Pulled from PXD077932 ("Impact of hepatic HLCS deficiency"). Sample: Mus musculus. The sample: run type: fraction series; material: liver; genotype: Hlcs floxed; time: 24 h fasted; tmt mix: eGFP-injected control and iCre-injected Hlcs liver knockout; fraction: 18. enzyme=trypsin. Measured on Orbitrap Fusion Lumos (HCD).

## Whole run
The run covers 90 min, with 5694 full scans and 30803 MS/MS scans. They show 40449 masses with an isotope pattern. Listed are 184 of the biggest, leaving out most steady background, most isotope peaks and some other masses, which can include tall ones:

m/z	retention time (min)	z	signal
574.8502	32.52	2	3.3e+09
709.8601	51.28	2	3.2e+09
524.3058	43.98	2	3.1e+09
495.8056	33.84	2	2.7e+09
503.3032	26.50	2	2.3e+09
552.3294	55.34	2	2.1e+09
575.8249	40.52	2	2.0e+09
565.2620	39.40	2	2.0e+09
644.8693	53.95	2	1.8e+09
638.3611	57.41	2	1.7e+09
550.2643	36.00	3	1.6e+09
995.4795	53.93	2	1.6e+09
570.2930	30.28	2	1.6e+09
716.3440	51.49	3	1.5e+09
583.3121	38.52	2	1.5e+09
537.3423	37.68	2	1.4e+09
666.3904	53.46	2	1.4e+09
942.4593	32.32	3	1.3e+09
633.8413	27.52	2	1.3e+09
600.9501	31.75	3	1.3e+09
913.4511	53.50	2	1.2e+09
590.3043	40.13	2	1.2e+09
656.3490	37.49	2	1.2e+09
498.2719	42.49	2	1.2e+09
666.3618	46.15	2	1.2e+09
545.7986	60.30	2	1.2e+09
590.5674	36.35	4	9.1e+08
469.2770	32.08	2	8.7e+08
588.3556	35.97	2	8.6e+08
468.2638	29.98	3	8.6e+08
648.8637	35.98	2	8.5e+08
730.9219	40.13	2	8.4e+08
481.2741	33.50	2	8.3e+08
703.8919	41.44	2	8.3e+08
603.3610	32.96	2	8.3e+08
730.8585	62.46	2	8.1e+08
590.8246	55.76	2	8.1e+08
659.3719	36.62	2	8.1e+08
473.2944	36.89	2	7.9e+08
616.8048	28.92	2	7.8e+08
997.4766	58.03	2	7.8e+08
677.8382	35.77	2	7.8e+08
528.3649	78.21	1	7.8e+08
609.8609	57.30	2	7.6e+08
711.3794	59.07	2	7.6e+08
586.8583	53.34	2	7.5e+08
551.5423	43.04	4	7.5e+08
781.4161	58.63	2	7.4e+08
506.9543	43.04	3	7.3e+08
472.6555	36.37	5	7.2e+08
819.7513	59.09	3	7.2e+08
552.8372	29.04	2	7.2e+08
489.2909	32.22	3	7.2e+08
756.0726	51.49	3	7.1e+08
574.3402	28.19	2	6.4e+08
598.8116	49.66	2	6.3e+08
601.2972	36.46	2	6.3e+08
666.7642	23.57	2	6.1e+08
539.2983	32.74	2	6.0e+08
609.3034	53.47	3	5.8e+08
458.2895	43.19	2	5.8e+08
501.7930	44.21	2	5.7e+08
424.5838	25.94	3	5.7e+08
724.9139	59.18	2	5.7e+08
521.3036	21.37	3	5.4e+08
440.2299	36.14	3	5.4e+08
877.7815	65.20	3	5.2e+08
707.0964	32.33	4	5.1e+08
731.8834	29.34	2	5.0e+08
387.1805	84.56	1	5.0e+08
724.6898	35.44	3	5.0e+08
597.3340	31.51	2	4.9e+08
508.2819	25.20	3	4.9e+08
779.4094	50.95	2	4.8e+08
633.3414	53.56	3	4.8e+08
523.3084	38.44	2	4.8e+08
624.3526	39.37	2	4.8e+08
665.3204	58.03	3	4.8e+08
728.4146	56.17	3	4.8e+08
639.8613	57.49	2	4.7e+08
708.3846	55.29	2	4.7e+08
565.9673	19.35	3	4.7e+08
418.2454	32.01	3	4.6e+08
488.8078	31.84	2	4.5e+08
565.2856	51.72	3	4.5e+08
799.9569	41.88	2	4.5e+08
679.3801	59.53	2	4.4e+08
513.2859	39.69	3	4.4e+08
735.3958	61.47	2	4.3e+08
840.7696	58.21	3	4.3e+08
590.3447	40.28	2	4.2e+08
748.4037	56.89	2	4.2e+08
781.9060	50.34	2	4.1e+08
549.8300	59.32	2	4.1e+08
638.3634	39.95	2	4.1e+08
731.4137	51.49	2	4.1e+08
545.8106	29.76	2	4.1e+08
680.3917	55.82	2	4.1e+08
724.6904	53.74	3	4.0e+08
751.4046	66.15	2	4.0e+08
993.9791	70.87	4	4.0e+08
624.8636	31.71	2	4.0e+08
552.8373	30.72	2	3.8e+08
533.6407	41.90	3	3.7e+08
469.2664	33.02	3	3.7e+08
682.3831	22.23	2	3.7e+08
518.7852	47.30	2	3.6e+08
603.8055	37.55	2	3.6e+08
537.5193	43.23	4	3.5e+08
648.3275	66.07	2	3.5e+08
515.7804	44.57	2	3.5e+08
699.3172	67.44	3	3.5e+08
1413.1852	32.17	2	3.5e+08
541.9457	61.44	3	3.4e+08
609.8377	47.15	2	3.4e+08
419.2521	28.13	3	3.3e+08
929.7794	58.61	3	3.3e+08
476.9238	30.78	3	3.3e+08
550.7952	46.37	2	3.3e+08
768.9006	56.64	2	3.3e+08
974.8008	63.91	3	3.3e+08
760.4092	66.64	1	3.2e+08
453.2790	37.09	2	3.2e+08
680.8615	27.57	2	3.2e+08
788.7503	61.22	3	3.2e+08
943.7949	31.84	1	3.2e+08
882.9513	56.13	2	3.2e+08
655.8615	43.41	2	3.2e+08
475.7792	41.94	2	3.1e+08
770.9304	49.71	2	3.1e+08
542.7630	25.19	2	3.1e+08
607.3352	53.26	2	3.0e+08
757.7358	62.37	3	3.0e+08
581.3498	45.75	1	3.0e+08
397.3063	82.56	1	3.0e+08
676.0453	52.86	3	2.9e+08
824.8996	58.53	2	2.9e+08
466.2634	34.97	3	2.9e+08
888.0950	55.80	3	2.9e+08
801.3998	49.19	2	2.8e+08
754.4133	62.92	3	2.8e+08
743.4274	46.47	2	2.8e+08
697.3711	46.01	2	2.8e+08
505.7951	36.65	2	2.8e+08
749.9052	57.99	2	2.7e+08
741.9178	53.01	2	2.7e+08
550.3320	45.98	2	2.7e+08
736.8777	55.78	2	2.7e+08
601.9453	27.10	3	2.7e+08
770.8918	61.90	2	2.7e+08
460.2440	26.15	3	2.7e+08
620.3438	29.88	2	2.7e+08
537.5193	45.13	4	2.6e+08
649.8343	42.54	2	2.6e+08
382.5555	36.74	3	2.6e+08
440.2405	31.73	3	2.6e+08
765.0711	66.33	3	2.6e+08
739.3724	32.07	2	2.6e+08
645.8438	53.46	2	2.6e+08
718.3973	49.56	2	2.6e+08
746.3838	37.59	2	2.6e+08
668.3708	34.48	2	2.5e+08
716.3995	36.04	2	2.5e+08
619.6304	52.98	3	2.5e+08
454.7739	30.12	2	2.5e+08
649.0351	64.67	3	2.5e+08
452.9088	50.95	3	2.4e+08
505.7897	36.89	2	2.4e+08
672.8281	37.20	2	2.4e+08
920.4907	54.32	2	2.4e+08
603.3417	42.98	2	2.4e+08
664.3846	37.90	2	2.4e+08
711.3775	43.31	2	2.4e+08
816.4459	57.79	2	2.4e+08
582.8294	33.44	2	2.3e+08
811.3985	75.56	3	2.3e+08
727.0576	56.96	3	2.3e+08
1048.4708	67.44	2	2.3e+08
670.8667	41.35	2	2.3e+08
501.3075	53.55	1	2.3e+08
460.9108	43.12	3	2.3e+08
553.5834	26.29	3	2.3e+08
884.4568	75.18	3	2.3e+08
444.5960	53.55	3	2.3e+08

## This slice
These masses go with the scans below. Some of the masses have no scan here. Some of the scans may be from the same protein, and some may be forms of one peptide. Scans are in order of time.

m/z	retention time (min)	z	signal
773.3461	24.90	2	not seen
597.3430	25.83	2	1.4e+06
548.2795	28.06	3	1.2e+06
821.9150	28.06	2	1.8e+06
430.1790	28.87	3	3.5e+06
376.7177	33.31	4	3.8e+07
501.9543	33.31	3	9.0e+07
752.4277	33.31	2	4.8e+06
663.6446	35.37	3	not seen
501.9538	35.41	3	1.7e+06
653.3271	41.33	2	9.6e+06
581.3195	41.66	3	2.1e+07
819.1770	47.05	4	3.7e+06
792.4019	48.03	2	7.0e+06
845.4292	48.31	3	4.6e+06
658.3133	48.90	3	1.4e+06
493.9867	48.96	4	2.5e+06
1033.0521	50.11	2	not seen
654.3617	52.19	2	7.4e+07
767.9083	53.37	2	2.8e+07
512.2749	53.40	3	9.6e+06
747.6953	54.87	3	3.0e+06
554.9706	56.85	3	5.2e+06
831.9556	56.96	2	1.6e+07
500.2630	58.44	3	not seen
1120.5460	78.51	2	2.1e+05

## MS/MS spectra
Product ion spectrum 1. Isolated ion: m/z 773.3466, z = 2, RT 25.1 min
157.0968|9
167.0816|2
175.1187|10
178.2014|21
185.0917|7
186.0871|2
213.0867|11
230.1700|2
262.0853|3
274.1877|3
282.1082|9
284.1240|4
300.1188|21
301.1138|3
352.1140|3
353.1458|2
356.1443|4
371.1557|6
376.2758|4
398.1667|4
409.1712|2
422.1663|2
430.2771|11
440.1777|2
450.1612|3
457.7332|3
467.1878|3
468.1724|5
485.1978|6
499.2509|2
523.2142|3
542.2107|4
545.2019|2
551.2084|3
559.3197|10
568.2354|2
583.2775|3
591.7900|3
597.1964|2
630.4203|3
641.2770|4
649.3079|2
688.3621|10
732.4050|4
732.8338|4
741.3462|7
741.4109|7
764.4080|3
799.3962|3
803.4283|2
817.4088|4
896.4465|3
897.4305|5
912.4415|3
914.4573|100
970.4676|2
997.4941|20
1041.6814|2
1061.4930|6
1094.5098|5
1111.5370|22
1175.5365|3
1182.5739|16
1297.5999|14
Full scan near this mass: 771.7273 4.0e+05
Top candidate: SPDANM[Oxidation]PEEEGVVR
Reliability: 99%
Identified fragments:
- 157.0968: a2
- 167.0816: b2-H2O
- 175.1187: y1
- 185.0917: b2
- 186.0871: internal AN
- 213.0867: internal PD
- 262.0853: internal NM[Oxidation]
- 274.1877: y2
- 282.1082: b3-H2O
- 284.1240: internal PDA
- 300.1188: b3
- 301.1138: internal DAN
- 353.1458: b4-H2O
- 356.1443: internal PEE
- 371.1557: b4
- 398.1667: internal PDAN
- 430.2771: y4
- 457.7332: y8^2+
- 467.1878: b5-H2O
- 468.1724: b5-NH3
- 485.1978: b5
- 542.2107: internal PEEEG
- 545.2019: internal PDANM[Oxidation]
- 559.3197: y5
- 568.2354: b6-CH4SO
- 641.2770: internal PEEEGV
- 688.3621: y6
- 741.3462: p-CH4SO^2+
- 799.3962: y7-H2O
- 817.4088: y7
- 896.4465: y8-H2O
- 897.4305: y8-NH3
- 914.4573: y8
- 997.4941: y9-CH4SO
- 1061.4930: y9
- 1111.5370: y10-CH4SO
- 1175.5365: y10
- 1182.5739: y11-CH4SO
- 1297.5999: y12-CH4SO

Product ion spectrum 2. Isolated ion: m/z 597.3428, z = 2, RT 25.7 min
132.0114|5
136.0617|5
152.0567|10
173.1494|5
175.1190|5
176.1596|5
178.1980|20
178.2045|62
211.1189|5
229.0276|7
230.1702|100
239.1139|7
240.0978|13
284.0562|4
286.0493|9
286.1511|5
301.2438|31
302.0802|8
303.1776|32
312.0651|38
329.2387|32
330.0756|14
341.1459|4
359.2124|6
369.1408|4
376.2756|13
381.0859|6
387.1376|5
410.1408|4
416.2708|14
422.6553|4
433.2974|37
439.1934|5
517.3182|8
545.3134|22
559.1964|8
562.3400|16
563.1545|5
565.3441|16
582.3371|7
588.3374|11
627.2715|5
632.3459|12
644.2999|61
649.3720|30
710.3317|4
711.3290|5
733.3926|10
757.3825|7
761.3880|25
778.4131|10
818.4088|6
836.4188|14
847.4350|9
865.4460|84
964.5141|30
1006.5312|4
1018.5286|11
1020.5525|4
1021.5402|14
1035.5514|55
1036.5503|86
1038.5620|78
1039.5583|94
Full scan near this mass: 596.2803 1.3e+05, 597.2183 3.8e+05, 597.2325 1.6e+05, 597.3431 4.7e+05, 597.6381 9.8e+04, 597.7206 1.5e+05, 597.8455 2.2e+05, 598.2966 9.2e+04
Top candidate: [TMT6plex]-VSESEGK[TMT6plex]
Reliability: 99%
Identified fragments:
- 230.1702: cleaved tag
- 301.2438: a1
- 329.2387: b1
- 376.2756: y1
- 416.2708: b2
- 433.2974: y2
- 517.3182: a3
- 545.3134: b3
- 562.3400: y3
- 588.3374: p-H2O^2+
- 632.3459: b4
- 649.3720: y4
- 733.3926: a5
- 761.3880: b5
- 778.4131: y5
- 818.4088: b6
- 847.4350: y6-H2O
- 865.4460: y6

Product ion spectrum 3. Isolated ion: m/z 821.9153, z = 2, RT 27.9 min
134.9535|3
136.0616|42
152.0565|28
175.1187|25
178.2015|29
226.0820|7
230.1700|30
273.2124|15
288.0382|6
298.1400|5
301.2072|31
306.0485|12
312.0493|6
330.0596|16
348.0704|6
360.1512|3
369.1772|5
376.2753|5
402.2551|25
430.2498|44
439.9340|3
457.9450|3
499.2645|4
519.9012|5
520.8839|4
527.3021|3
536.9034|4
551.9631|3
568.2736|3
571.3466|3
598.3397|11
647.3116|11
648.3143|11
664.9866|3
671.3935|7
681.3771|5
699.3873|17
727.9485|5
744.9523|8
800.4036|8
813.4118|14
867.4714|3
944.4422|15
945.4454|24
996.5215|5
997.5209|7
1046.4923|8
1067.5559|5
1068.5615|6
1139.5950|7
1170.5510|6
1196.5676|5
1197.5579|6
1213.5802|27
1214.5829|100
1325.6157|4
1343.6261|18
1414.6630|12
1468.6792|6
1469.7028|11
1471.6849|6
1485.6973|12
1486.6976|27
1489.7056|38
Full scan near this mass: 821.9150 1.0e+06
Top candidate: [TMT6plex]-AEPATPAEAAQSDR
Reliability: 99%
Identified fragments:
- 175.1187: y1
- 230.1700: cleaved tag
- 273.2124: a1
- 298.1400: internal EPA
- 301.2072: b1
- 360.1512: y3-NH3
- 369.1772: internal PAEA
- 402.2551: a2
- 430.2498: b2
- 527.3021: b3
- 568.2736: internal PAEAAQ
- 598.3397: b4
- 647.3116: y6
- 671.3935: a5
- 681.3771: b5-H2O
- 699.3873: b5
- 867.4714: b7
- 944.4422: y9
- 996.5215: b8
- 1067.5559: b9
- 1068.5615: b9 M+1
- 1213.5802: y12

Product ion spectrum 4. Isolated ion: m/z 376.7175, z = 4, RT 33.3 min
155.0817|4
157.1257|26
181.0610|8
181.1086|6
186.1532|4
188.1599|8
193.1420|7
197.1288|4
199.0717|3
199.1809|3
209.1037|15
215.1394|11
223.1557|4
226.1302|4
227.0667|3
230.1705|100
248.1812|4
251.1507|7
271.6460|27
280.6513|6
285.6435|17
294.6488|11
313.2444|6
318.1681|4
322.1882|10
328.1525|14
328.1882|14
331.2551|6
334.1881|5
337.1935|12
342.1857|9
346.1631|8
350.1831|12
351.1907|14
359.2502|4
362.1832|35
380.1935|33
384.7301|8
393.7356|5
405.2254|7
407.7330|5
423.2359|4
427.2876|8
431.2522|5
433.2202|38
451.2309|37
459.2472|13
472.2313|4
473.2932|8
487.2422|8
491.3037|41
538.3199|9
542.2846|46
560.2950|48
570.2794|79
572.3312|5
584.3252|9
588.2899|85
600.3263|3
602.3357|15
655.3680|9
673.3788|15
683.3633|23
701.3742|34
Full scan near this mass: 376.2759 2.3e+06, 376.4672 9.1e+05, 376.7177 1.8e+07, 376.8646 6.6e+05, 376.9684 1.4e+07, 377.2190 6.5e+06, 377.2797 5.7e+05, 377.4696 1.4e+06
Top candidate: ELHAHLLAQDK[TMT6plex]
Reliability: 99%
Identified fragments:
- 181.1086: internal HA-CO
- 209.1037: internal HA
- 215.1394: a2
- 223.1557: internal LH-CO
- 230.1705: cleaved tag
- 251.1507: internal LH
- 285.6435: b5-H2O^2+
- 294.6488: b5^2+
- 322.1882: internal LHA
- 337.1935: y4-NH3^2+
- 342.1857: b6-H2O^2+
- 346.1631: internal HAH
- 351.1907: b6^2+
- 359.2502: y1-NH3
- 362.1832: b3-H2O
- 380.1935: b3
- 393.7356: y5-NH3^2+
- 407.7330: b7^2+
- 423.2359: a4
- 433.2202: b4-H2O
- 451.2309: b4
- 459.2472: internal LHAH
- 473.2932: y2-H2O
- 491.3037: y2
- 560.2950: a5
- 570.2794: b5-H2O
- 588.2899: b5
- 602.3357: y3-NH3
- 673.3788: y4-NH3
- 683.3633: b6-H2O
- 701.3742: b6

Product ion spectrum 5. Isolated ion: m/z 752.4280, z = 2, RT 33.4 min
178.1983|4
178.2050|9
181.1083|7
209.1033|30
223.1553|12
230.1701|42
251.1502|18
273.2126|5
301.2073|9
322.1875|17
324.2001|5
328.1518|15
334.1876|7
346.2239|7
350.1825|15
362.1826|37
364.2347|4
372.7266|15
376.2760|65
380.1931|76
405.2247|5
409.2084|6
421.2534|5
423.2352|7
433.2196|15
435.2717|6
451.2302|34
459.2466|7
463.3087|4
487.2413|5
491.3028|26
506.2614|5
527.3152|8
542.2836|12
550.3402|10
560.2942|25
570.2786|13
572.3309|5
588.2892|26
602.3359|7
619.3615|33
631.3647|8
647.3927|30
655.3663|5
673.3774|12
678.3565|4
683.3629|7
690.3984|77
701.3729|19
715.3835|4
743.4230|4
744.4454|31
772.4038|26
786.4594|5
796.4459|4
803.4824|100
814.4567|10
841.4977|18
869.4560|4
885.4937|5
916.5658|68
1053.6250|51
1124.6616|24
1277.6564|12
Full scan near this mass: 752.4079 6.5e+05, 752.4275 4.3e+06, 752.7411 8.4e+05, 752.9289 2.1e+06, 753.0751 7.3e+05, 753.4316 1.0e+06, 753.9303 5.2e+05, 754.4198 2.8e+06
The same neutral mass as scan 4, in a different charge state and at about the same time. Recurring here: that scan's b3, b4, b5, b6 and y2.
Top candidate: ELHAHLLAQDK[TMT6plex]
Reliability: 99%
Identified fragments:
- 181.1083: internal HA-CO
- 209.1033: internal HA
- 223.1553: internal LH-CO
- 230.1701: cleaved tag
- 251.1502: internal LH
- 322.1875: internal LHA
- 362.1826: b3-H2O
- 364.2347: internal HLL
- 376.2760: y1
- 380.1931: b3
- 423.2352: a4
- 433.2196: b4-H2O
- 435.2717: internal AHLL
- 451.2302: b4
- 459.2466: internal LHAH
- 491.3028: y2
- 527.3152: y7^2+
- 560.2942: a5
- 570.2786: b5-H2O
- 588.2892: b5
- 602.3359: y3-NH3
- 619.3615: y3
- 631.3647: y9^2+
- 673.3774: y4-NH3
- 683.3629: b6-H2O
- 690.3984: y4
- 701.3729: b6
- 743.4230: p-H2O^2+
- 786.4594: y5-NH3
- 796.4459: b7-H2O
- 803.4824: y5
- 814.4567: b7
- 885.4937: b8
- 916.5658: y6
- 1053.6250: y7
- 1124.6616: y8

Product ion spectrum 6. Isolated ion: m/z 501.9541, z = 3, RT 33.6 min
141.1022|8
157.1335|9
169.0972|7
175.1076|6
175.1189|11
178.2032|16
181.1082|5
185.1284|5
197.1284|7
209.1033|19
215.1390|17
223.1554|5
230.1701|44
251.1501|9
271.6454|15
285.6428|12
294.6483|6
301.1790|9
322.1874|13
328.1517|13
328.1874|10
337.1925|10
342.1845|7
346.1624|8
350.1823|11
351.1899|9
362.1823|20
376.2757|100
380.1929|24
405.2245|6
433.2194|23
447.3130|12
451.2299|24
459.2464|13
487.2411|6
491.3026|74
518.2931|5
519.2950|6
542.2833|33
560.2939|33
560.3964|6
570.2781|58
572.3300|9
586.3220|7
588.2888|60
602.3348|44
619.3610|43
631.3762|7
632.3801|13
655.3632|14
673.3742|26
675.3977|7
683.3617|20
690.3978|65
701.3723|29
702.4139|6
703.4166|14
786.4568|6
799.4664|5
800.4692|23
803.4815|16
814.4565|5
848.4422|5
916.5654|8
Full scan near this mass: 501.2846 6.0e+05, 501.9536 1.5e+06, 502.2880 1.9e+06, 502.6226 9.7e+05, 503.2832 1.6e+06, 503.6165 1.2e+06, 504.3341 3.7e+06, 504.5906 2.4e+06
The same neutral mass as scan 4, at another charge and at about the same time. The peaks in common include scan 4's b3, b4, b5, b5^2+, b6, b6^2+ and y2.
Top candidate: ELHAHLLAQDK[TMT6plex]
Reliability: 99%
Identified fragments:
- 157.1335: internal LA-CO
- 181.1082: internal HA-CO
- 185.1284: internal LA
- 209.1033: internal HA
- 215.1390: a2
- 223.1554: internal LH-CO
- 230.1701: cleaved tag
- 251.1501: internal LH
- 285.6428: b5-H2O^2+
- 294.6483: b5^2+
- 301.1790: y3-H2O^2+
- 322.1874: internal LHA
- 337.1925: y4-NH3^2+
- 342.1845: b6-H2O^2+
- 346.1624: internal HAH
- 351.1899: b6^2+
- 362.1823: b3-H2O
- 376.2757: y1
- 380.1929: b3
- 433.2194: b4-H2O
- 451.2299: b4
- 459.2464: internal LHAH
- 491.3026: y2
- 560.2939: a5
- 570.2781: b5-H2O
- 588.2888: b5
- 602.3348: y3-NH3
- 619.3610: y3
- 673.3742: y4-NH3
- 683.3617: b6-H2O
- 690.3978: y4
- 701.3723: b6
- 786.4568: y5-NH3
- 803.4815: y5
- 814.4565: b7
- 916.5654: y6

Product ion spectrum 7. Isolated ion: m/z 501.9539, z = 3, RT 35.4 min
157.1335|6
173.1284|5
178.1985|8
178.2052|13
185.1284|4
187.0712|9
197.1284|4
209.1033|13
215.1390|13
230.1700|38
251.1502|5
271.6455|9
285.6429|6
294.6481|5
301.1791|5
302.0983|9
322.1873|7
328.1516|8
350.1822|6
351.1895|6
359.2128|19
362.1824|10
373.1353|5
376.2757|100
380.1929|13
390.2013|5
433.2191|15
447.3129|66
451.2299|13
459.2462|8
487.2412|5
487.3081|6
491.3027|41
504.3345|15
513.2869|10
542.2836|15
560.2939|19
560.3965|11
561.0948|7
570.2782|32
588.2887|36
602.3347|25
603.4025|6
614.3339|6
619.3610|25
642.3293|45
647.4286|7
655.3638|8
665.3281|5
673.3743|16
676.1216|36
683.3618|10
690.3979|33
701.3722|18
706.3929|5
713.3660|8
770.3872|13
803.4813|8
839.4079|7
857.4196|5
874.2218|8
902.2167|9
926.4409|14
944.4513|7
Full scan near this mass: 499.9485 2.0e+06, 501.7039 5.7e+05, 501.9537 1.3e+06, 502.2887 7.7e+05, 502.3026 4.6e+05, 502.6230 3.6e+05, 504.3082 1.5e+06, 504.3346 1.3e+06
Same precursor as scan 6, but 2 min later. Recurring here: scan 6's b5^2+, b6, b6^2+, y1, y2, y3, y4 and y5.
Top candidate: ELHAHLLAQDK[TMT6plex]
Reliability: 99%
Identified fragments:
- 157.1335: internal LA-CO
- 185.1284: internal LA
- 209.1033: internal HA
- 215.1390: a2
- 230.1700: cleaved tag
- 251.1502: internal LH
- 285.6429: b5-H2O^2+
- 294.6481: b5^2+
- 301.1791: y3-H2O^2+
- 322.1873: internal LHA
- 351.1895: b6^2+
- 362.1824: b3-H2O
- 376.2757: y1
- 380.1929: b3
- 433.2191: b4-H2O
- 451.2299: b4
- 459.2462: internal LHAH
- 491.3027: y2
- 560.2939: a5
- 570.2782: b5-H2O
- 588.2887: b5
- 602.3347: y3-NH3
- 619.3610: y3
- 673.3743: y4-NH3
- 683.3618: b6-H2O
- 690.3979: y4
- 701.3722: b6
- 803.4813: y5

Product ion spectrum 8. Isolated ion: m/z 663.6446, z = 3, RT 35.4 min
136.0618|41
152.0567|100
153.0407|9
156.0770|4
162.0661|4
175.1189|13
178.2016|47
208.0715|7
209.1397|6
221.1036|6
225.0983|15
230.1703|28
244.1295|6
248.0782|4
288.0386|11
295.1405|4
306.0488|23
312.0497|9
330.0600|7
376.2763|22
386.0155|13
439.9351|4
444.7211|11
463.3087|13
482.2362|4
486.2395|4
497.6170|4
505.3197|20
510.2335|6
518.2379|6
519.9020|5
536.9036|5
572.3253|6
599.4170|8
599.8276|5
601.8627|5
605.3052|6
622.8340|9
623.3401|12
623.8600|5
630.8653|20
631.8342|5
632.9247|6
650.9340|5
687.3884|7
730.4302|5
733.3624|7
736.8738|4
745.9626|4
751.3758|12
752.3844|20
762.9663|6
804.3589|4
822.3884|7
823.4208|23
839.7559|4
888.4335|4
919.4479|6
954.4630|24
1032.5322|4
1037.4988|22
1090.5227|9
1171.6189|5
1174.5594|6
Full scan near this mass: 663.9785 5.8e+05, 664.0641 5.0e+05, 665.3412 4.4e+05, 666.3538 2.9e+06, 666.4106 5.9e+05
Top candidate: HSVGELQHM[Oxidation]MAEC[Carbamidomethyl]SK[TMT6plex]
Reliability: 99%
Identified fragments:
- 225.0983: b2
- 230.1703: cleaved tag
- 244.1295: internal SVG
- 376.2763: y1
- 444.7211: b8^2+
- 463.3087: y2
- 482.2362: a5
- 510.2335: b5
- 518.2379: b9^2+
- 605.3052: b6-H2O
- 623.3401: y3
- 733.3624: b7-H2O
- 751.3758: b7
- 752.3844: y4
- 823.4208: y5
- 888.4335: b8
- 954.4630: y6
- 1037.4988: y7-CH4SO
- 1174.5594: y8-CH4SO

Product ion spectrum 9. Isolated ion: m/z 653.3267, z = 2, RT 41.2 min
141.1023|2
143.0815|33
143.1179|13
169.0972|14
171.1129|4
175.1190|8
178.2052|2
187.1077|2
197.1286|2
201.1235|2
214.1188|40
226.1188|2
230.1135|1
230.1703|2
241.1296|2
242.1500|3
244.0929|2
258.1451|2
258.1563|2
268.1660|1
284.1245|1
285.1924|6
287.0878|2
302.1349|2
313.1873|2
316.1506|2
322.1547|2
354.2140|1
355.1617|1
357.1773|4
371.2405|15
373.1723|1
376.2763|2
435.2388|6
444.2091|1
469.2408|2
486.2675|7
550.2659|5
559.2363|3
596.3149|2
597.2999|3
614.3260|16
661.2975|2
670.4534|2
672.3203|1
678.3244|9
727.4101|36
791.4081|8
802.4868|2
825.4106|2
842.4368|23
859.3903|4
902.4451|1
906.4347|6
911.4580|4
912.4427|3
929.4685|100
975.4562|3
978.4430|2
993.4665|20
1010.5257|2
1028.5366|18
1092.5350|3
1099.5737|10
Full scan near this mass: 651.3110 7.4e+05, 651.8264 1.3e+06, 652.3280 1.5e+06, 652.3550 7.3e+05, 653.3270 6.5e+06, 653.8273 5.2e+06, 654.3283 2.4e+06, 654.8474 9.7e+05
Top candidate: AAAVSDIQDLM[Oxidation]R
Reliability: 99%
Identified fragments:
- 143.0815: b2
- 175.1190: y1
- 214.1188: b3
- 242.1500: internal AAV
- 258.1451: internal AVS
- 258.1563: y2-CH4SO
- 284.1245: internal VSD-H2O
- 285.1924: a4
- 302.1349: internal VSD
- 313.1873: b4
- 316.1506: internal SDI
- 322.1547: y2
- 357.1773: internal DIQ
- 371.2405: y3-CH4SO
- 373.1723: internal AVSD
- 435.2388: y3
- 444.2091: internal SDIQ
- 486.2675: y4-CH4SO
- 550.2659: y4
- 614.3260: y5-CH4SO
- 661.2975: y5-NH3
- 678.3244: y5
- 727.4101: y6-CH4SO
- 791.4081: y6
- 842.4368: y7-CH4SO
- 906.4347: y7
- 929.4685: y8-CH4SO
- 975.4562: y8-H2O
- 993.4665: y8
- 1028.5366: y9-CH4SO
- 1092.5350: y9
- 1099.5737: y10-CH4SO

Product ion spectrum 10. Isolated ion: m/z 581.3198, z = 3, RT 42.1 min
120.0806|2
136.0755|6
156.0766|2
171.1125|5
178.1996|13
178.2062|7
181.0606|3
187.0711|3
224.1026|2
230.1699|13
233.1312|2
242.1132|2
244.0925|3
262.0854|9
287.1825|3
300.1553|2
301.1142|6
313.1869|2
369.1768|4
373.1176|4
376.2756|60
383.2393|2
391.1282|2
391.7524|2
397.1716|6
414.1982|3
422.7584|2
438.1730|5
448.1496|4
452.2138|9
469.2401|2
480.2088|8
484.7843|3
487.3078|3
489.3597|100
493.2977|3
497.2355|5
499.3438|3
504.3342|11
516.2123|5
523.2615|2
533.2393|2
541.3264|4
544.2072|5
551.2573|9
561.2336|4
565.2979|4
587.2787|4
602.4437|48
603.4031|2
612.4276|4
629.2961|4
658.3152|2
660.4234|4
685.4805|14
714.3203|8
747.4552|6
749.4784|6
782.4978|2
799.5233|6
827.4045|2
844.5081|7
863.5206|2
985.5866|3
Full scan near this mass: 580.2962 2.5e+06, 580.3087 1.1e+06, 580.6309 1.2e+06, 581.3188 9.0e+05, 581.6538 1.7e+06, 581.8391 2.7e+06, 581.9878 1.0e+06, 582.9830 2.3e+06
Top candidate: [TMT6plex]-QYLDEDM[Oxidation]LLK[TMT6plex]
Reliability: 90%
Identified fragments:
- 136.0755: Imm-Y
- 230.1699: cleaved tag
- 376.2756: y1
- 489.3597: y2
- 493.2977: a2
- 602.4437: y3
- 685.4805: y4-CH4SO
- 749.4784: y4

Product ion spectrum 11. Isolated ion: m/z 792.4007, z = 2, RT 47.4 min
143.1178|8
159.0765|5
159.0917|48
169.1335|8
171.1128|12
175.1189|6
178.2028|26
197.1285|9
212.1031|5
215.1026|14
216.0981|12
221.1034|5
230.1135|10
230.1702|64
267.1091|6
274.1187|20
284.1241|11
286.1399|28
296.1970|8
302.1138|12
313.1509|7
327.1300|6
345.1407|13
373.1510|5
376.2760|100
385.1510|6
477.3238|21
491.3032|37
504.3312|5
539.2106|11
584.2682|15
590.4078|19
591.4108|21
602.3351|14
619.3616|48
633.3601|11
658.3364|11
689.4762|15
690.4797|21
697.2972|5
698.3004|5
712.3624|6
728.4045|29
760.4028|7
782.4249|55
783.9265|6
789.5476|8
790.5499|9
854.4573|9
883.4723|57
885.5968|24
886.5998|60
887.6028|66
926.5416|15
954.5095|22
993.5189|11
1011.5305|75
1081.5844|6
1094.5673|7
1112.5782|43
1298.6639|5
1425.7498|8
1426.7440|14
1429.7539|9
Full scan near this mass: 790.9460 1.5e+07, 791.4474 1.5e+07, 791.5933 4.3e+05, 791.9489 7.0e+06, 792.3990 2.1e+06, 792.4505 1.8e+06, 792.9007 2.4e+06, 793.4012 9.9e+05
Top candidate: VADWTGATYQDK[TMT6plex]
Reliability: 99%
Identified fragments:
- 143.1178: a2
- 159.0765: internal TG
- 159.0917: Imm-W
- 171.1128: b2
- 212.1031: internal TGA-H2O
- 230.1135: internal TGA
- 230.1702: cleaved tag
- 274.1187: internal DW-CO
- 286.1399: b3
- 302.1138: internal DW
- 373.1510: internal ADW
- 376.2760: y1
- 491.3032: y2
- 602.3351: y3-NH3
- 619.3616: y3
- 782.4249: y4
- 883.4723: y5
- 954.5095: y6
- 993.5189: y7-H2O
- 1011.5305: y7
- 1094.5673: y8-H2O
- 1112.5782: y8
- 1298.6639: y9

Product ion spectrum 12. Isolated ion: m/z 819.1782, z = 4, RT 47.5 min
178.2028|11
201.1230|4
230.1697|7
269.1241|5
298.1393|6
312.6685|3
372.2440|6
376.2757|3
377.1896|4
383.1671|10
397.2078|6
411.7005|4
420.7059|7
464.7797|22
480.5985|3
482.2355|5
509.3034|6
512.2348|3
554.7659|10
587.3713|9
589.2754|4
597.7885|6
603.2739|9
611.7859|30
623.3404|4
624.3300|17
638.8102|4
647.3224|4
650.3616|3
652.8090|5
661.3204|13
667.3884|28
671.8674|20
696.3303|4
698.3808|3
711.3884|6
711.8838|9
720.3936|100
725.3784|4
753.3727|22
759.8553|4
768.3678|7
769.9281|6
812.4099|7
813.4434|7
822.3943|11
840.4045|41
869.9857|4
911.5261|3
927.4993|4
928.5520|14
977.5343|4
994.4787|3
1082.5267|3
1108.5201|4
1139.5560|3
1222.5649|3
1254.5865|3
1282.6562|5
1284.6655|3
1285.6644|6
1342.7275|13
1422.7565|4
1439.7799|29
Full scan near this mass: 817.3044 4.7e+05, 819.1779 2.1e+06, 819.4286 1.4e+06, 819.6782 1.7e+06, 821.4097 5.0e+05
Top candidate: [TMT6plex]-AAHDESPGNNVVDISVPPTTDGQRPNK[TMT6plex]
Reliability: 99%
Identified fragments:
- 201.1230: internal IS
- 230.1697: cleaved tag
- 269.1241: internal PGN
- 312.6685: b4^2+
- 372.2440: b2
- 376.2757: y1
- 377.1896: b5^2+
- 383.1671: internal PGNN
- 397.2078: internal PPTT
- 411.7005: b6-H2O^2+
- 420.7059: b6^2+
- 464.7797: y6^2+
- 480.5985: y11^3+
- 482.2355: internal PGNNV
- 509.3034: b3
- 512.2348: internal PPTTD
- 554.7659: b9^2+
- 587.3713: y3
- 603.2739: b10-NH3^2+
- 611.7859: b10^2+
- 623.3404: y9^2+
- 624.3300: b4
- 652.8090: b11-NH3^2+
- 661.3204: b11^2+
- 671.8674: y10^2+
- 711.3884: y11-H2O^2+
- 711.8838: y11-NH3^2+
- 720.3936: y11^2+
- 725.3784: a5
- 753.3727: b5
- 759.8553: b13-NH3^2+
- 768.3678: b13^2+
- 769.9281: y12^2+
- 812.4099: a6
- 813.4434: y13^2+
- 822.3943: b6-H2O
- 840.4045: b6
- 869.9857: y14^2+
- 911.5261: y6-NH3
- 927.4993: y15^2+
- 928.5520: y6
- 994.4787: b8
- 1108.5201: b9
- 1222.5649: b10
- 1342.7275: y10
- 1422.7565: y11-NH3
- 1439.7799: y11

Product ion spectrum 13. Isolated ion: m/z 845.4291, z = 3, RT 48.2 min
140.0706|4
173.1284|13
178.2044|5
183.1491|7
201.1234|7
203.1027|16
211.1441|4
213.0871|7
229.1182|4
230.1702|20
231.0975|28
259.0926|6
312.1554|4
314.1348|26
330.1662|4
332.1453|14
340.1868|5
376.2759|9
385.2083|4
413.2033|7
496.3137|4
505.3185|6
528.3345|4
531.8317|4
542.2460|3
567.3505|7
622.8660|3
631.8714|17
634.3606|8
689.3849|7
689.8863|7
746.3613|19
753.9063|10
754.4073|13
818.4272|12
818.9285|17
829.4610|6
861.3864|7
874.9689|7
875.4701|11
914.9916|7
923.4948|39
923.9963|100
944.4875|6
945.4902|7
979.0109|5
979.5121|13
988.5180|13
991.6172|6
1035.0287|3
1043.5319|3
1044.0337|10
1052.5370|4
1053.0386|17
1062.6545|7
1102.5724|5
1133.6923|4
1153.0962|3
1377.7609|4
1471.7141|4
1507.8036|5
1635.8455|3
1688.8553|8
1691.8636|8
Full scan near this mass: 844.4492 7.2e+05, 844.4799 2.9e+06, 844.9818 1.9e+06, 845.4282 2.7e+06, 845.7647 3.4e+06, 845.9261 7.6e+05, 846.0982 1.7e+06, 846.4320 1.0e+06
Top candidate: TETVEEPLEEDEAAK[TMT6plex]EEK[TMT6plex]
Reliability: 99%
Identified fragments:
- 173.1284: internal TV-CO
- 183.1491: internal PL-CO
- 201.1234: internal TV
- 203.1027: a2
- 211.1441: internal PL
- 213.0871: b2-H2O
- 229.1182: internal VE
- 230.1702: cleaved tag
- 231.0975: b2
- 259.0926: internal EE
- 312.1554: internal ETV-H2O
- 314.1348: b3-H2O
- 330.1662: internal ETV
- 332.1453: b3
- 340.1868: internal EPL
- 376.2759: y1
- 413.2033: b4-H2O
- 496.3137: y4^2+
- 505.3185: y2
- 531.8317: y5^2+
- 542.2460: b5-H2O
- 567.3505: y6^2+
- 622.8660: y7-H2O^2+
- 631.8714: y7^2+
- 634.3606: y3
- 689.3849: y8^2+
- 689.8863: y8^2+ M+1
- 753.9063: y9^2+
- 754.4073: y9^2+ M+1
- 818.4272: y10^2+
- 818.9285: y10^2+ M+1
- 874.9689: y11^2+
- 875.4701: y11^2+ M+1
- 923.4948: y12^2+
- 979.0109: y13-H2O^2+
- 979.5121: y13-NH3^2+
- 991.6172: y4
- 1043.5319: y14-H2O^2+
- 1044.0337: y14-NH3^2+
- 1052.5370: y14^2+
- 1062.6545: y5
- 1133.6923: y6
- 1377.7609: y8
- 1635.8455: y10

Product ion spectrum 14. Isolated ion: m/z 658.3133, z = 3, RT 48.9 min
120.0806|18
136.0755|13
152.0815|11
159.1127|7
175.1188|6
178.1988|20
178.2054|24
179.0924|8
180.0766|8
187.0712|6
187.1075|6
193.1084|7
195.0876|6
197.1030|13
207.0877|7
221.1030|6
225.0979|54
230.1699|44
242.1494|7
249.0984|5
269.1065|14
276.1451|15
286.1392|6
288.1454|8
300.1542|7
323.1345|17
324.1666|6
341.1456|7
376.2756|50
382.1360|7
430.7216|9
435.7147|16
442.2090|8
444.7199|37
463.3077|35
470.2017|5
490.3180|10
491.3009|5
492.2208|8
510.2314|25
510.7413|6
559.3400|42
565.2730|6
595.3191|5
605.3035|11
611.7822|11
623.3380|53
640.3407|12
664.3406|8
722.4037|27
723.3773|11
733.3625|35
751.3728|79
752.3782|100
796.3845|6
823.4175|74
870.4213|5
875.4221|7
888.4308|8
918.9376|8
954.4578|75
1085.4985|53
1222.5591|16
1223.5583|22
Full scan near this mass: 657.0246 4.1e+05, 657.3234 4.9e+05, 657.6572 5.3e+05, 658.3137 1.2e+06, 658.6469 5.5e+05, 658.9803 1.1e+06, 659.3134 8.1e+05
Relative to scan 8, this peptide measures about 15.99 Da lighter. Recurring here: scan 8's b8, b8^2+, y1, y2, y3, y4, y5 and y6.
Top candidate: HSVGELQHMMAEC[Carbamidomethyl]SK[TMT6plex]
Reliability: 99%
Identified fragments:
- 159.1127: internal SV-CO
- 187.0712: internal GE
- 187.1075: internal SV
- 197.1030: a2
- 207.0877: b2-H2O
- 225.0979: b2
- 230.1699: cleaved tag
- 242.1494: internal LQ
- 269.1065: internal HM
- 286.1392: internal VGE
- 300.1542: internal GEL
- 324.1666: b3
- 376.2756: y1
- 435.7147: b8-H2O^2+
- 444.7199: b8^2+
- 463.3077: y2
- 492.2208: b5-H2O
- 510.2314: b5
- 605.3035: b6-H2O
- 611.7822: y8^2+
- 623.3380: y3
- 723.3773: a7
- 733.3625: b7-H2O
- 751.3728: b7
- 752.3782: y4
- 823.4175: y5
- 870.4213: b8-H2O
- 888.4308: b8
- 954.4578: y6
- 1085.4985: y7
- 1222.5591: y8
- 1223.5583: y8 M+1

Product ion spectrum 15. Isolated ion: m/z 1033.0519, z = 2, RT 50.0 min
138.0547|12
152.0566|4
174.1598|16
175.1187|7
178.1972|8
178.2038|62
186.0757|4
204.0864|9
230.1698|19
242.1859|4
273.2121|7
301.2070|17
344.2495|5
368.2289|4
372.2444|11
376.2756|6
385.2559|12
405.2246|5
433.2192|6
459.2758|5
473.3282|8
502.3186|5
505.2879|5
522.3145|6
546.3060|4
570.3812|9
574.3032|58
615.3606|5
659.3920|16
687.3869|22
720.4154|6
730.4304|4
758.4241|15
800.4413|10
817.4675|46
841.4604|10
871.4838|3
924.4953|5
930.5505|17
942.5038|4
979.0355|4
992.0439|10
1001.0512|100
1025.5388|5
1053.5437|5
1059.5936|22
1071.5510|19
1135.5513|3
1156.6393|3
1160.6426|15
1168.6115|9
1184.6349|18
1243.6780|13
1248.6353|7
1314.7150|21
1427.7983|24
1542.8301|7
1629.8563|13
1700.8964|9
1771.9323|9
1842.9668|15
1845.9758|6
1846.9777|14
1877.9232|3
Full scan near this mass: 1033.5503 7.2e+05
Top candidate: [TMT6plex]-AASDIAM[Oxidation]TELPPTHPIR
Reliability: 99%
Identified fragments:
- 175.1187: y1
- 230.1698: cleaved tag
- 273.2121: a1
- 301.2070: b1
- 344.2495: a2
- 368.2289: y3-NH3
- 372.2444: b2
- 385.2559: y3
- 433.2192: internal PPTH
- 459.2758: b3
- 505.2879: y4-NH3
- 522.3145: y4
- 546.3060: a4
- 574.3032: b4
- 659.3920: a5
- 687.3869: b5
- 720.4154: y6
- 730.4304: a6
- 758.4241: b6
- 800.4413: y7-NH3
- 817.4675: y7
- 841.4604: b7-CH4SO
- 930.5505: y8
- 942.5038: b8-CH4SO
- 1001.0512: p-CH4SO^2+
- 1059.5936: y9
- 1071.5510: b9-CH4SO
- 1135.5513: b9
- 1160.6426: y10
- 1184.6349: b10-CH4SO
- 1243.6780: y11-CH4SO
- 1248.6353: b10
- 1314.7150: y12-CH4SO
- 1427.7983: y13-CH4SO
- 1542.8301: y14-CH4SO
- 1629.8563: y15-CH4SO
- 1700.8964: y16-CH4SO

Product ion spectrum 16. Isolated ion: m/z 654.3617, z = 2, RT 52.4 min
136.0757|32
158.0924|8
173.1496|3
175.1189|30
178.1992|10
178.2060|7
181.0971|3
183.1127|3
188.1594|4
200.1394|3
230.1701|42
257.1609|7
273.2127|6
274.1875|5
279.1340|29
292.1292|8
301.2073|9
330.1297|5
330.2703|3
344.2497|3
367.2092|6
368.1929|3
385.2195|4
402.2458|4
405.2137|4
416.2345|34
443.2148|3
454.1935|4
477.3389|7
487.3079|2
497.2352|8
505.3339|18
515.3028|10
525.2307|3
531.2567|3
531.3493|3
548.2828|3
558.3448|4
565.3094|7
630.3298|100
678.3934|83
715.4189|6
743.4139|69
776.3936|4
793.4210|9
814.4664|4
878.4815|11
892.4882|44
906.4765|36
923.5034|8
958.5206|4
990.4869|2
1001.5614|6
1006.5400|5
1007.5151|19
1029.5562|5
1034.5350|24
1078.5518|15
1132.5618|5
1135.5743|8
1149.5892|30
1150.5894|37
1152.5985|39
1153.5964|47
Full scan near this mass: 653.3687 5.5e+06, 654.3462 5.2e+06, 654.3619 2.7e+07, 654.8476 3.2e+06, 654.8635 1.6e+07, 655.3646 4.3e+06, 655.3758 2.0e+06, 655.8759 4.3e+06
Top candidate: [TMT6plex]-ADVDLYQVR
Reliability: 99%
Identified fragments:
- 136.0757: Imm-Y
- 158.0924: y1-NH3
- 175.1189: y1
- 230.1701: cleaved tag
- 257.1609: y2-NH3
- 273.2127: a1
- 274.1875: y2
- 292.1292: internal YQ
- 301.2073: b1
- 330.1297: internal DVD
- 385.2195: y3-NH3
- 402.2458: y3
- 405.2137: internal LYQ
- 416.2345: b2
- 443.2148: internal DVDL
- 487.3079: a3
- 515.3028: b3
- 548.2828: y4-NH3
- 565.3094: y4
- 630.3298: b4
- 678.3934: y5
- 715.4189: a5
- 743.4139: b5
- 776.3936: y6-NH3
- 793.4210: y6
- 878.4815: a6
- 892.4882: y7
- 906.4765: b6
- 990.4869: y8-NH3
- 1006.5400: a7
- 1007.5151: y8
- 1034.5350: b7

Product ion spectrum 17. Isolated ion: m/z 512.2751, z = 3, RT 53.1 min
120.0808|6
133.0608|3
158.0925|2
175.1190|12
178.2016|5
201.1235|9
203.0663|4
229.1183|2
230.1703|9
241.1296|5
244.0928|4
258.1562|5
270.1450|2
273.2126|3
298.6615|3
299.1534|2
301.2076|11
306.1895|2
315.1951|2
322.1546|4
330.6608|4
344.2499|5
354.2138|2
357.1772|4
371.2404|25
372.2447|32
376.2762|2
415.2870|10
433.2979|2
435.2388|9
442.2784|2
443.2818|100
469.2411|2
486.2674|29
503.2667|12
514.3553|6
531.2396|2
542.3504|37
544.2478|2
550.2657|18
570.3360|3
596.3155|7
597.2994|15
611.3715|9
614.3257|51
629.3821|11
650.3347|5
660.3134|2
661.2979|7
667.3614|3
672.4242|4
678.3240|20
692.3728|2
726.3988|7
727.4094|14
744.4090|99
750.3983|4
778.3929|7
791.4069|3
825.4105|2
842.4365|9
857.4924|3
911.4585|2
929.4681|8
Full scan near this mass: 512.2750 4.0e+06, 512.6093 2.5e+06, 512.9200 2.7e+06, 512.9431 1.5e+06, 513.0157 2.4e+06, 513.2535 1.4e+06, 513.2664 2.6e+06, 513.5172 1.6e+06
Against scan 9, this peptide measures about 229.16 Da heavier. The peaks in common include that scan's y1, y2, y3, y4, y5 and y6. Shifted by that mass: that scan's b2 to 372.2447, b3 to 443.2818, b4 to 542.3504.
Top candidate: [TMT6plex]-AAAVSDIQDLM[Oxidation]R
Reliability: 99%
Identified fragments:
- 158.0925: y1-NH3
- 175.1190: y1
- 201.1235: internal DI-CO
- 203.0663: internal SD
- 229.1183: internal DI
- 230.1703: cleaved tag
- 244.0928: internal QD
- 258.1562: y2-CH4SO
- 273.2126: a1
- 301.2076: b1
- 322.1546: y2
- 330.6608: y5-H2O^2+
- 344.2499: a2
- 357.1772: internal DIQ
- 371.2404: y3-CH4SO
- 372.2447: b2
- 415.2870: a3
- 435.2388: y3
- 443.2818: b3
- 486.2674: y4-CH4SO
- 514.3553: a4
- 542.3504: b4
- 550.2657: y4
- 611.3715: b5-H2O
- 614.3257: y5-CH4SO
- 629.3821: b5
- 660.3134: y5-H2O
- 661.2979: y5-NH3
- 678.3240: y5
- 726.3988: b6-H2O
- 727.4094: y6-CH4SO
- 744.4090: b6
- 791.4069: y6
- 842.4365: y7-CH4SO
- 857.4924: b7
- 929.4681: y8-CH4SO

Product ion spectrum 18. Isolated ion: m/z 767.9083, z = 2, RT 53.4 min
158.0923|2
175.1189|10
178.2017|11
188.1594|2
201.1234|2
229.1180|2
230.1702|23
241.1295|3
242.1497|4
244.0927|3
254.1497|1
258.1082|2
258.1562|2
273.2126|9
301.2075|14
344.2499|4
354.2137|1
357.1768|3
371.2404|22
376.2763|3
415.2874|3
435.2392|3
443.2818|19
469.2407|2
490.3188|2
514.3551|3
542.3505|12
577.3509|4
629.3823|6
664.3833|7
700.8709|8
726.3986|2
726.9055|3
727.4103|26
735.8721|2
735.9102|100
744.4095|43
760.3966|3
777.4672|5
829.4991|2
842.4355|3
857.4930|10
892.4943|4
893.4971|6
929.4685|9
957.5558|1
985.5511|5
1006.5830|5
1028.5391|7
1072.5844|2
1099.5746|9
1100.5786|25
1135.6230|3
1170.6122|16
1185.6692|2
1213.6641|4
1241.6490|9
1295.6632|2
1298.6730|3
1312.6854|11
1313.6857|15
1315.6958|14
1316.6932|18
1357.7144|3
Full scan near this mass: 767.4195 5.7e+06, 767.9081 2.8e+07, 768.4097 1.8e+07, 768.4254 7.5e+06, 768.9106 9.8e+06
The same neutral mass as scan 17, at another charge and at about the same time. The peaks in common include that scan's b1, b3, b4, b5, b6, b7, y1 and y3.
Top candidate: [TMT6plex]-AAAVSDIQDLM[Oxidation]R
Reliability: 99%
Identified fragments:
- 158.0923: y1-NH3
- 175.1189: y1
- 230.1702: cleaved tag
- 242.1497: internal AAV
- 258.1562: y2-CH4SO
- 273.2126: a1
- 301.2075: b1
- 344.2499: a2
- 357.1768: internal DIQ
- 371.2404: y3-CH4SO
- 415.2874: a3
- 435.2392: y3
- 443.2818: b3
- 514.3551: a4
- 542.3505: b4
- 629.3823: b5
- 726.3986: b6-H2O
- 727.4103: y6-CH4SO
- 735.9102: p-CH4SO^2+
- 744.4095: b6
- 829.4991: a7
- 842.4355: y7-CH4SO
- 857.4930: b7
- 929.4685: y8-CH4SO
- 957.5558: a8
- 985.5511: b8
- 1028.5391: y9-CH4SO
- 1072.5844: a9
- 1099.5746: y10-CH4SO
- 1100.5786: b9
- 1170.6122: y11-CH4SO
- 1185.6692: a10
- 1213.6641: b10

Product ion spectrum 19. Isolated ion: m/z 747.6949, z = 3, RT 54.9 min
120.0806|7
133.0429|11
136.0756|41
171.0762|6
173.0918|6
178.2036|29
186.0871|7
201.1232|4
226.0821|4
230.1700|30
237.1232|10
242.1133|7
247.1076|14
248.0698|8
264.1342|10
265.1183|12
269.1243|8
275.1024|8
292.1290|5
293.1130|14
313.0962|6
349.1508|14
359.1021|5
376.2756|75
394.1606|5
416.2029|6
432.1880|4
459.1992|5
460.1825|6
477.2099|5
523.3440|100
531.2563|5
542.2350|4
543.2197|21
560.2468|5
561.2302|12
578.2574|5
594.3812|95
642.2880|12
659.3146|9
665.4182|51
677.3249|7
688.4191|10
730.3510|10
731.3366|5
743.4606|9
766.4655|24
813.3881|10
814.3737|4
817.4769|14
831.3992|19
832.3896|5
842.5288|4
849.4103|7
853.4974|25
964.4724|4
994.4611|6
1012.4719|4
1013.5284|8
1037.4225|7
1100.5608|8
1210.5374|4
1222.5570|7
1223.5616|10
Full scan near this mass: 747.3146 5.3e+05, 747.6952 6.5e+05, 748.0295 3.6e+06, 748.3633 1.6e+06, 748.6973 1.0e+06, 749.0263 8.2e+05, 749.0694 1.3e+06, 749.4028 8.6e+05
Top candidate: QYGQTVATYESC[Carbamidomethyl]STAAFK[TMT6plex]
Reliability: 99%
Identified fragments:
- 120.0806: Imm-F
- 133.0429: Imm-C(cam)
- 136.0756: Imm-Y
- 173.0918: internal AT
- 186.0871: internal GQ
- 201.1232: internal TV
- 230.1700: cleaved tag
- 237.1232: internal TY-CO
- 247.1076: internal TY-H2O
- 248.0698: internal SC[Carbamidomethyl]
- 264.1342: a2
- 265.1183: internal TY
- 275.1024: b2-NH3
- 292.1290: b2
- 293.1130: internal YE
- 349.1508: b3
- 376.2756: y1
- 394.1606: internal TYE
- 459.1992: b4-H2O
- 460.1825: b4-NH3
- 477.2099: b4
- 523.3440: y2
- 560.2468: b5-H2O
- 561.2302: b5-NH3
- 578.2574: b5
- 594.3812: y3
- 659.3146: b6-H2O
- 665.4182: y4
- 677.3249: b6
- 730.3510: b7-H2O
- 731.3366: b7-NH3
- 766.4655: y5
- 831.3992: b8-H2O
- 832.3896: b8-NH3
- 849.4103: b8
- 853.4974: y6
- 994.4611: b9-H2O
- 1012.4719: b9
- 1013.5284: y7
- 1100.5608: y8
- 1210.5374: b11-H2O

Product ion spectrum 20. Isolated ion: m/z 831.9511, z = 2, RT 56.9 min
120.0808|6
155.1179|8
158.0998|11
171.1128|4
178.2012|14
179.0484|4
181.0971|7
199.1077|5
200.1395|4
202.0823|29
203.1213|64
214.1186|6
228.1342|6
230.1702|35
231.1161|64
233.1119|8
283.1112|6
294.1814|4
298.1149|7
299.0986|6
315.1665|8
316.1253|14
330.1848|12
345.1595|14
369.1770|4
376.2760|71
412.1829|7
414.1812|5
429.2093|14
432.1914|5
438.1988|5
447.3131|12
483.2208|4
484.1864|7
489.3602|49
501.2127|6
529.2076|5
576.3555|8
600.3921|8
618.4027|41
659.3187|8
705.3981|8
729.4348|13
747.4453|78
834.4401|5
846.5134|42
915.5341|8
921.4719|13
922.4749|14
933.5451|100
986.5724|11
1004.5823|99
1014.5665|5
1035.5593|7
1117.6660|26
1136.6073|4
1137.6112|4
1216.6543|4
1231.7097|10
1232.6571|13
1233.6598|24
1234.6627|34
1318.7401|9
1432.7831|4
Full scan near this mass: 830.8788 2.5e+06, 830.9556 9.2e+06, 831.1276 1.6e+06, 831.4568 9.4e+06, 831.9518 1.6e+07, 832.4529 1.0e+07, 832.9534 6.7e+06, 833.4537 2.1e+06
Top candidate: MVNSNLASVEELK[TMT6plex]
Reliability: 99%
Identified fragments:
- 200.1395: internal NL-CO
- 202.0823: internal NS
- 203.1213: a2
- 214.1186: internal VN
- 228.1342: internal NL
- 230.1702: cleaved tag
- 231.1161: b2
- 298.1149: internal NSN-H2O
- 315.1665: internal SNL
- 316.1253: internal NSN
- 345.1595: b3
- 376.2760: y1
- 414.1812: b4-H2O
- 429.2093: internal NSNL
- 432.1914: b4
- 489.3602: y2
- 529.2076: b5-NH3
- 600.3921: y3-H2O
- 618.4027: y3
- 659.3187: b6
- 729.4348: y4-H2O
- 747.4453: y4
- 846.5134: y5
- 915.5341: y6-H2O
- 933.5451: y6
- 986.5724: y7-H2O
- 1004.5823: y7
- 1117.6660: y8
- 1231.7097: y9
- 1318.7401: y10
- 1432.7831: y11

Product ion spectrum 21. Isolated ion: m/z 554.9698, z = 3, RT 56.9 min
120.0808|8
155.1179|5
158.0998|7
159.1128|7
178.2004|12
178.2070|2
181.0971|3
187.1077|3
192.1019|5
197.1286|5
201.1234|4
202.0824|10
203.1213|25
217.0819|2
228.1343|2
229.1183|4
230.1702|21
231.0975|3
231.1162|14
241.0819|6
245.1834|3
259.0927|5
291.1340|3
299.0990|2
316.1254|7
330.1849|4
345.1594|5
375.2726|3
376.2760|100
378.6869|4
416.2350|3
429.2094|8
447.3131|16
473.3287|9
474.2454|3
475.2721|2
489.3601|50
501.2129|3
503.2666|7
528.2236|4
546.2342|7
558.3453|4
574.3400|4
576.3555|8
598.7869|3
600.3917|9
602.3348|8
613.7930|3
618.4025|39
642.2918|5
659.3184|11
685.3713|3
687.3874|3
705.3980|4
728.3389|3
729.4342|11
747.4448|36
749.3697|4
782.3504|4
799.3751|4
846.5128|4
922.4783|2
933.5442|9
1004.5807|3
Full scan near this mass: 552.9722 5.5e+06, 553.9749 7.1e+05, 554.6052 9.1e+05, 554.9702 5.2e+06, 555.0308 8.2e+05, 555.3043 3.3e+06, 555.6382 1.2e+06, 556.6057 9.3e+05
Same neutral mass as scan 20, at another charge and at about the same time. The peaks in common include that scan's b6, y1, y2, y3, y4, y5, y6 and y7.
Top candidate: MVNSNLASVEELK[TMT6plex]
Reliability: 99%
Identified fragments:
- 159.1128: internal SV-CO
- 187.1077: internal SV
- 201.1234: internal VE-CO
- 202.0824: internal NS
- 203.1213: a2
- 228.1343: internal NL
- 229.1183: internal VE
- 230.1702: cleaved tag
- 231.0975: internal EE-CO
- 231.1162: b2
- 241.0819: internal EE-H2O
- 245.1834: y2^2+
- 259.0927: internal EE
- 316.1254: internal NSN
- 345.1594: b3
- 376.2760: y1
- 429.2094: internal NSNL
- 489.3601: y2
- 528.2236: b5-H2O
- 546.2342: b5
- 600.3917: y3-H2O
- 618.4025: y3
- 642.2918: b6-NH3
- 659.3184: b6
- 729.4342: y4-H2O
- 747.4448: y4
- 799.3751: b8-H2O
- 846.5128: y5
- 933.5442: y6
- 1004.5807: y7

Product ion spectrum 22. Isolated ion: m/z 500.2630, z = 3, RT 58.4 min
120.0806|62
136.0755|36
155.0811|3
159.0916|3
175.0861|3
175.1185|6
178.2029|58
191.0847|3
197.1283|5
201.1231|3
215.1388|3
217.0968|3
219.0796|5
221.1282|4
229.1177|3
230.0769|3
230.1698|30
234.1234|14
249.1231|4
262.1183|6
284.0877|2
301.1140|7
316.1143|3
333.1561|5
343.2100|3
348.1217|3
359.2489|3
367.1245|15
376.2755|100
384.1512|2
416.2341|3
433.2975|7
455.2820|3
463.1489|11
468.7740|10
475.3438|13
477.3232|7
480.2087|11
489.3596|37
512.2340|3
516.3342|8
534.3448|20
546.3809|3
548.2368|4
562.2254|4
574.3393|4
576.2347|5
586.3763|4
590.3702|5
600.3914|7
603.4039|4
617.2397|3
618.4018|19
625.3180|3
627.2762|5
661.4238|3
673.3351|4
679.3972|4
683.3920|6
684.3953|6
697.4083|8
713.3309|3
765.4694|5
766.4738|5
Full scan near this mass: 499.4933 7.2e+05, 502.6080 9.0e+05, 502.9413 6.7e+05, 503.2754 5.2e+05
Top candidate: NFANDATFEIK[TMT6plex]
Reliability: 99%
Identified fragments:
- 120.0806: Imm-F
- 221.1282: internal TF-CO
- 230.0769: internal ND
- 230.1698: cleaved tag
- 234.1234: a2
- 249.1231: internal TF
- 262.1183: b2
- 301.1140: internal AND
- 333.1561: b3
- 359.2489: y1-NH3
- 376.2755: y1
- 489.3596: y2
- 562.2254: b5
- 600.3914: y3-H2O
- 618.4018: y3
- 765.4694: y4

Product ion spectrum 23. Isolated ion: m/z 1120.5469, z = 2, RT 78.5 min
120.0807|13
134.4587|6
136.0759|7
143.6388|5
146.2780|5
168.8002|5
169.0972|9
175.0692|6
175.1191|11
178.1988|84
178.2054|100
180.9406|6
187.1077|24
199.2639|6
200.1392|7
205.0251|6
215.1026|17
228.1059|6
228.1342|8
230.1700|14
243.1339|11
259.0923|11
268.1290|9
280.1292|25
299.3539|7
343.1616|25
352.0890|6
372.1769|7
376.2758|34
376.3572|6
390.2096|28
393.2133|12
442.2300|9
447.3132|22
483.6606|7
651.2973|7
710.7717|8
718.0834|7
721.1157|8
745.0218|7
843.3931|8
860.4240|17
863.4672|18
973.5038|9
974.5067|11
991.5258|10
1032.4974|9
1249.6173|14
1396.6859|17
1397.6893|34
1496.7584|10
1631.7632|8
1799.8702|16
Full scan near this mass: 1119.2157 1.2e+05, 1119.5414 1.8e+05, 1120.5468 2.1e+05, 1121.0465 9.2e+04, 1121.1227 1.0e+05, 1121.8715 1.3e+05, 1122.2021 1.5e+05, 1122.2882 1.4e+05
Top candidate: DVQVSSEVFEFLQQVDSQR
Reliability: 99%
Identified fragments:
- 120.0807: Imm-F
- 175.1191: y1
- 187.1077: a2
- 215.1026: b2
- 343.1616: b3
- 390.2096: y3
- 442.2300: b4
- 843.3931: y7-NH3
- 860.4240: y7
- 973.5038: y8
- 974.5067: y8 M+1
- 1249.6173: y10
- 1396.6859: y11

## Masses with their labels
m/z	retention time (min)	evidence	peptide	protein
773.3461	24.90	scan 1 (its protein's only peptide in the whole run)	SPDANM[Oxidation]PEEEGVVR	Rcsd1 (rests on one peptide)
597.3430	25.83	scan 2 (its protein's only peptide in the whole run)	[TMT6plex]-VSESEGK[TMT6plex]	Osbpl11 (rests on one peptide)
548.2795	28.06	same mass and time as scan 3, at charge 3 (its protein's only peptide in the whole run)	[TMT6plex]-AEPATPAEAAQSDR	Mybbp1a (rests on one peptide)
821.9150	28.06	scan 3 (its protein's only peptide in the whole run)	[TMT6plex]-AEPATPAEAAQSDR	Mybbp1a (rests on one peptide)
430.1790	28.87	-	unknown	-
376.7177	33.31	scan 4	ELHAHLLAQDK[TMT6plex]	Cpt2
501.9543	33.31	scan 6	ELHAHLLAQDK[TMT6plex]	Cpt2
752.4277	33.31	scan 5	ELHAHLLAQDK[TMT6plex]	Cpt2
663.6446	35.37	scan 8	HSVGELQHM[Oxidation]MAEC[Carbamidomethyl]SK[TMT6plex]	Cpt2
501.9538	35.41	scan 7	ELHAHLLAQDK[TMT6plex]	Cpt2
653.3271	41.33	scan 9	AAAVSDIQDLM[Oxidation]R	Psmd9
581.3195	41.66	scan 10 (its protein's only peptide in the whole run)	[TMT6plex]-QYLDEDM[Oxidation]LLK[TMT6plex]	Scg2 (rests on one peptide)
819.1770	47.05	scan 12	[TMT6plex]-AAHDESPGNNVVDISVPPTTDGQRPNK[TMT6plex]	Rab11b
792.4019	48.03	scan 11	VADWTGATYQDK[TMT6plex]	Eif3d
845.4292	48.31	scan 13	TETVEEPLEEDEAAK[TMT6plex]EEK[TMT6plex]	Hsp90b1
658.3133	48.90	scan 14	HSVGELQHMMAEC[Carbamidomethyl]SK[TMT6plex]	Cpt2
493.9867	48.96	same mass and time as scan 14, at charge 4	HSVGELQHMMAEC[Carbamidomethyl]SK[TMT6plex]	Cpt2
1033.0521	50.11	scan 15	[TMT6plex]-AASDIAM[Oxidation]TELPPTHPIR	Ywhae
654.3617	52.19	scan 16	[TMT6plex]-ADVDLYQVR	Psmd9
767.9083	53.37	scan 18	[TMT6plex]-AAAVSDIQDLM[Oxidation]R	Psmd9
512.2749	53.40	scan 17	[TMT6plex]-AAAVSDIQDLM[Oxidation]R	Psmd9
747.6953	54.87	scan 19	QYGQTVATYESC[Carbamidomethyl]STAAFK[TMT6plex]	Cpt2
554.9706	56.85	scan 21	MVNSNLASVEELK[TMT6plex]	Pdha1
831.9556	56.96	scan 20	MVNSNLASVEELK[TMT6plex]	Pdha1
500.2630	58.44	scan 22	NFANDATFEIK[TMT6plex]	Pdha1
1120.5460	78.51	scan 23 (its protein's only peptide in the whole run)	DVQVSSEVFEFLQQVDSQR	Parp14 (rests on one peptide)

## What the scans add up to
- Scans 4, 5, 6, 7, 8, 14 and 19: 3 peptides of Carnitine O-palmitoyltransferase 2, mitochondrial (Cpt2, P52825). These scans cover residues 94-104, 478-495 and 523-537 of its 658 residues.
- Scans 9, 16, 17 and 18: 2 peptides of 26S proteasome non-ATPase regulatory subunit 9 (Psmd9, Q9CR00). These scans cover residues 17-28 and 65-73 of its 222 residues.
- Scans 20, 21 and 22: 2 peptides of Pyruvate dehydrogenase E1 component subunit alpha, somatic form, mitochondrial (Pdha1, P35486). These scans cover residues 29-39 and 324-336 of its 390 residues.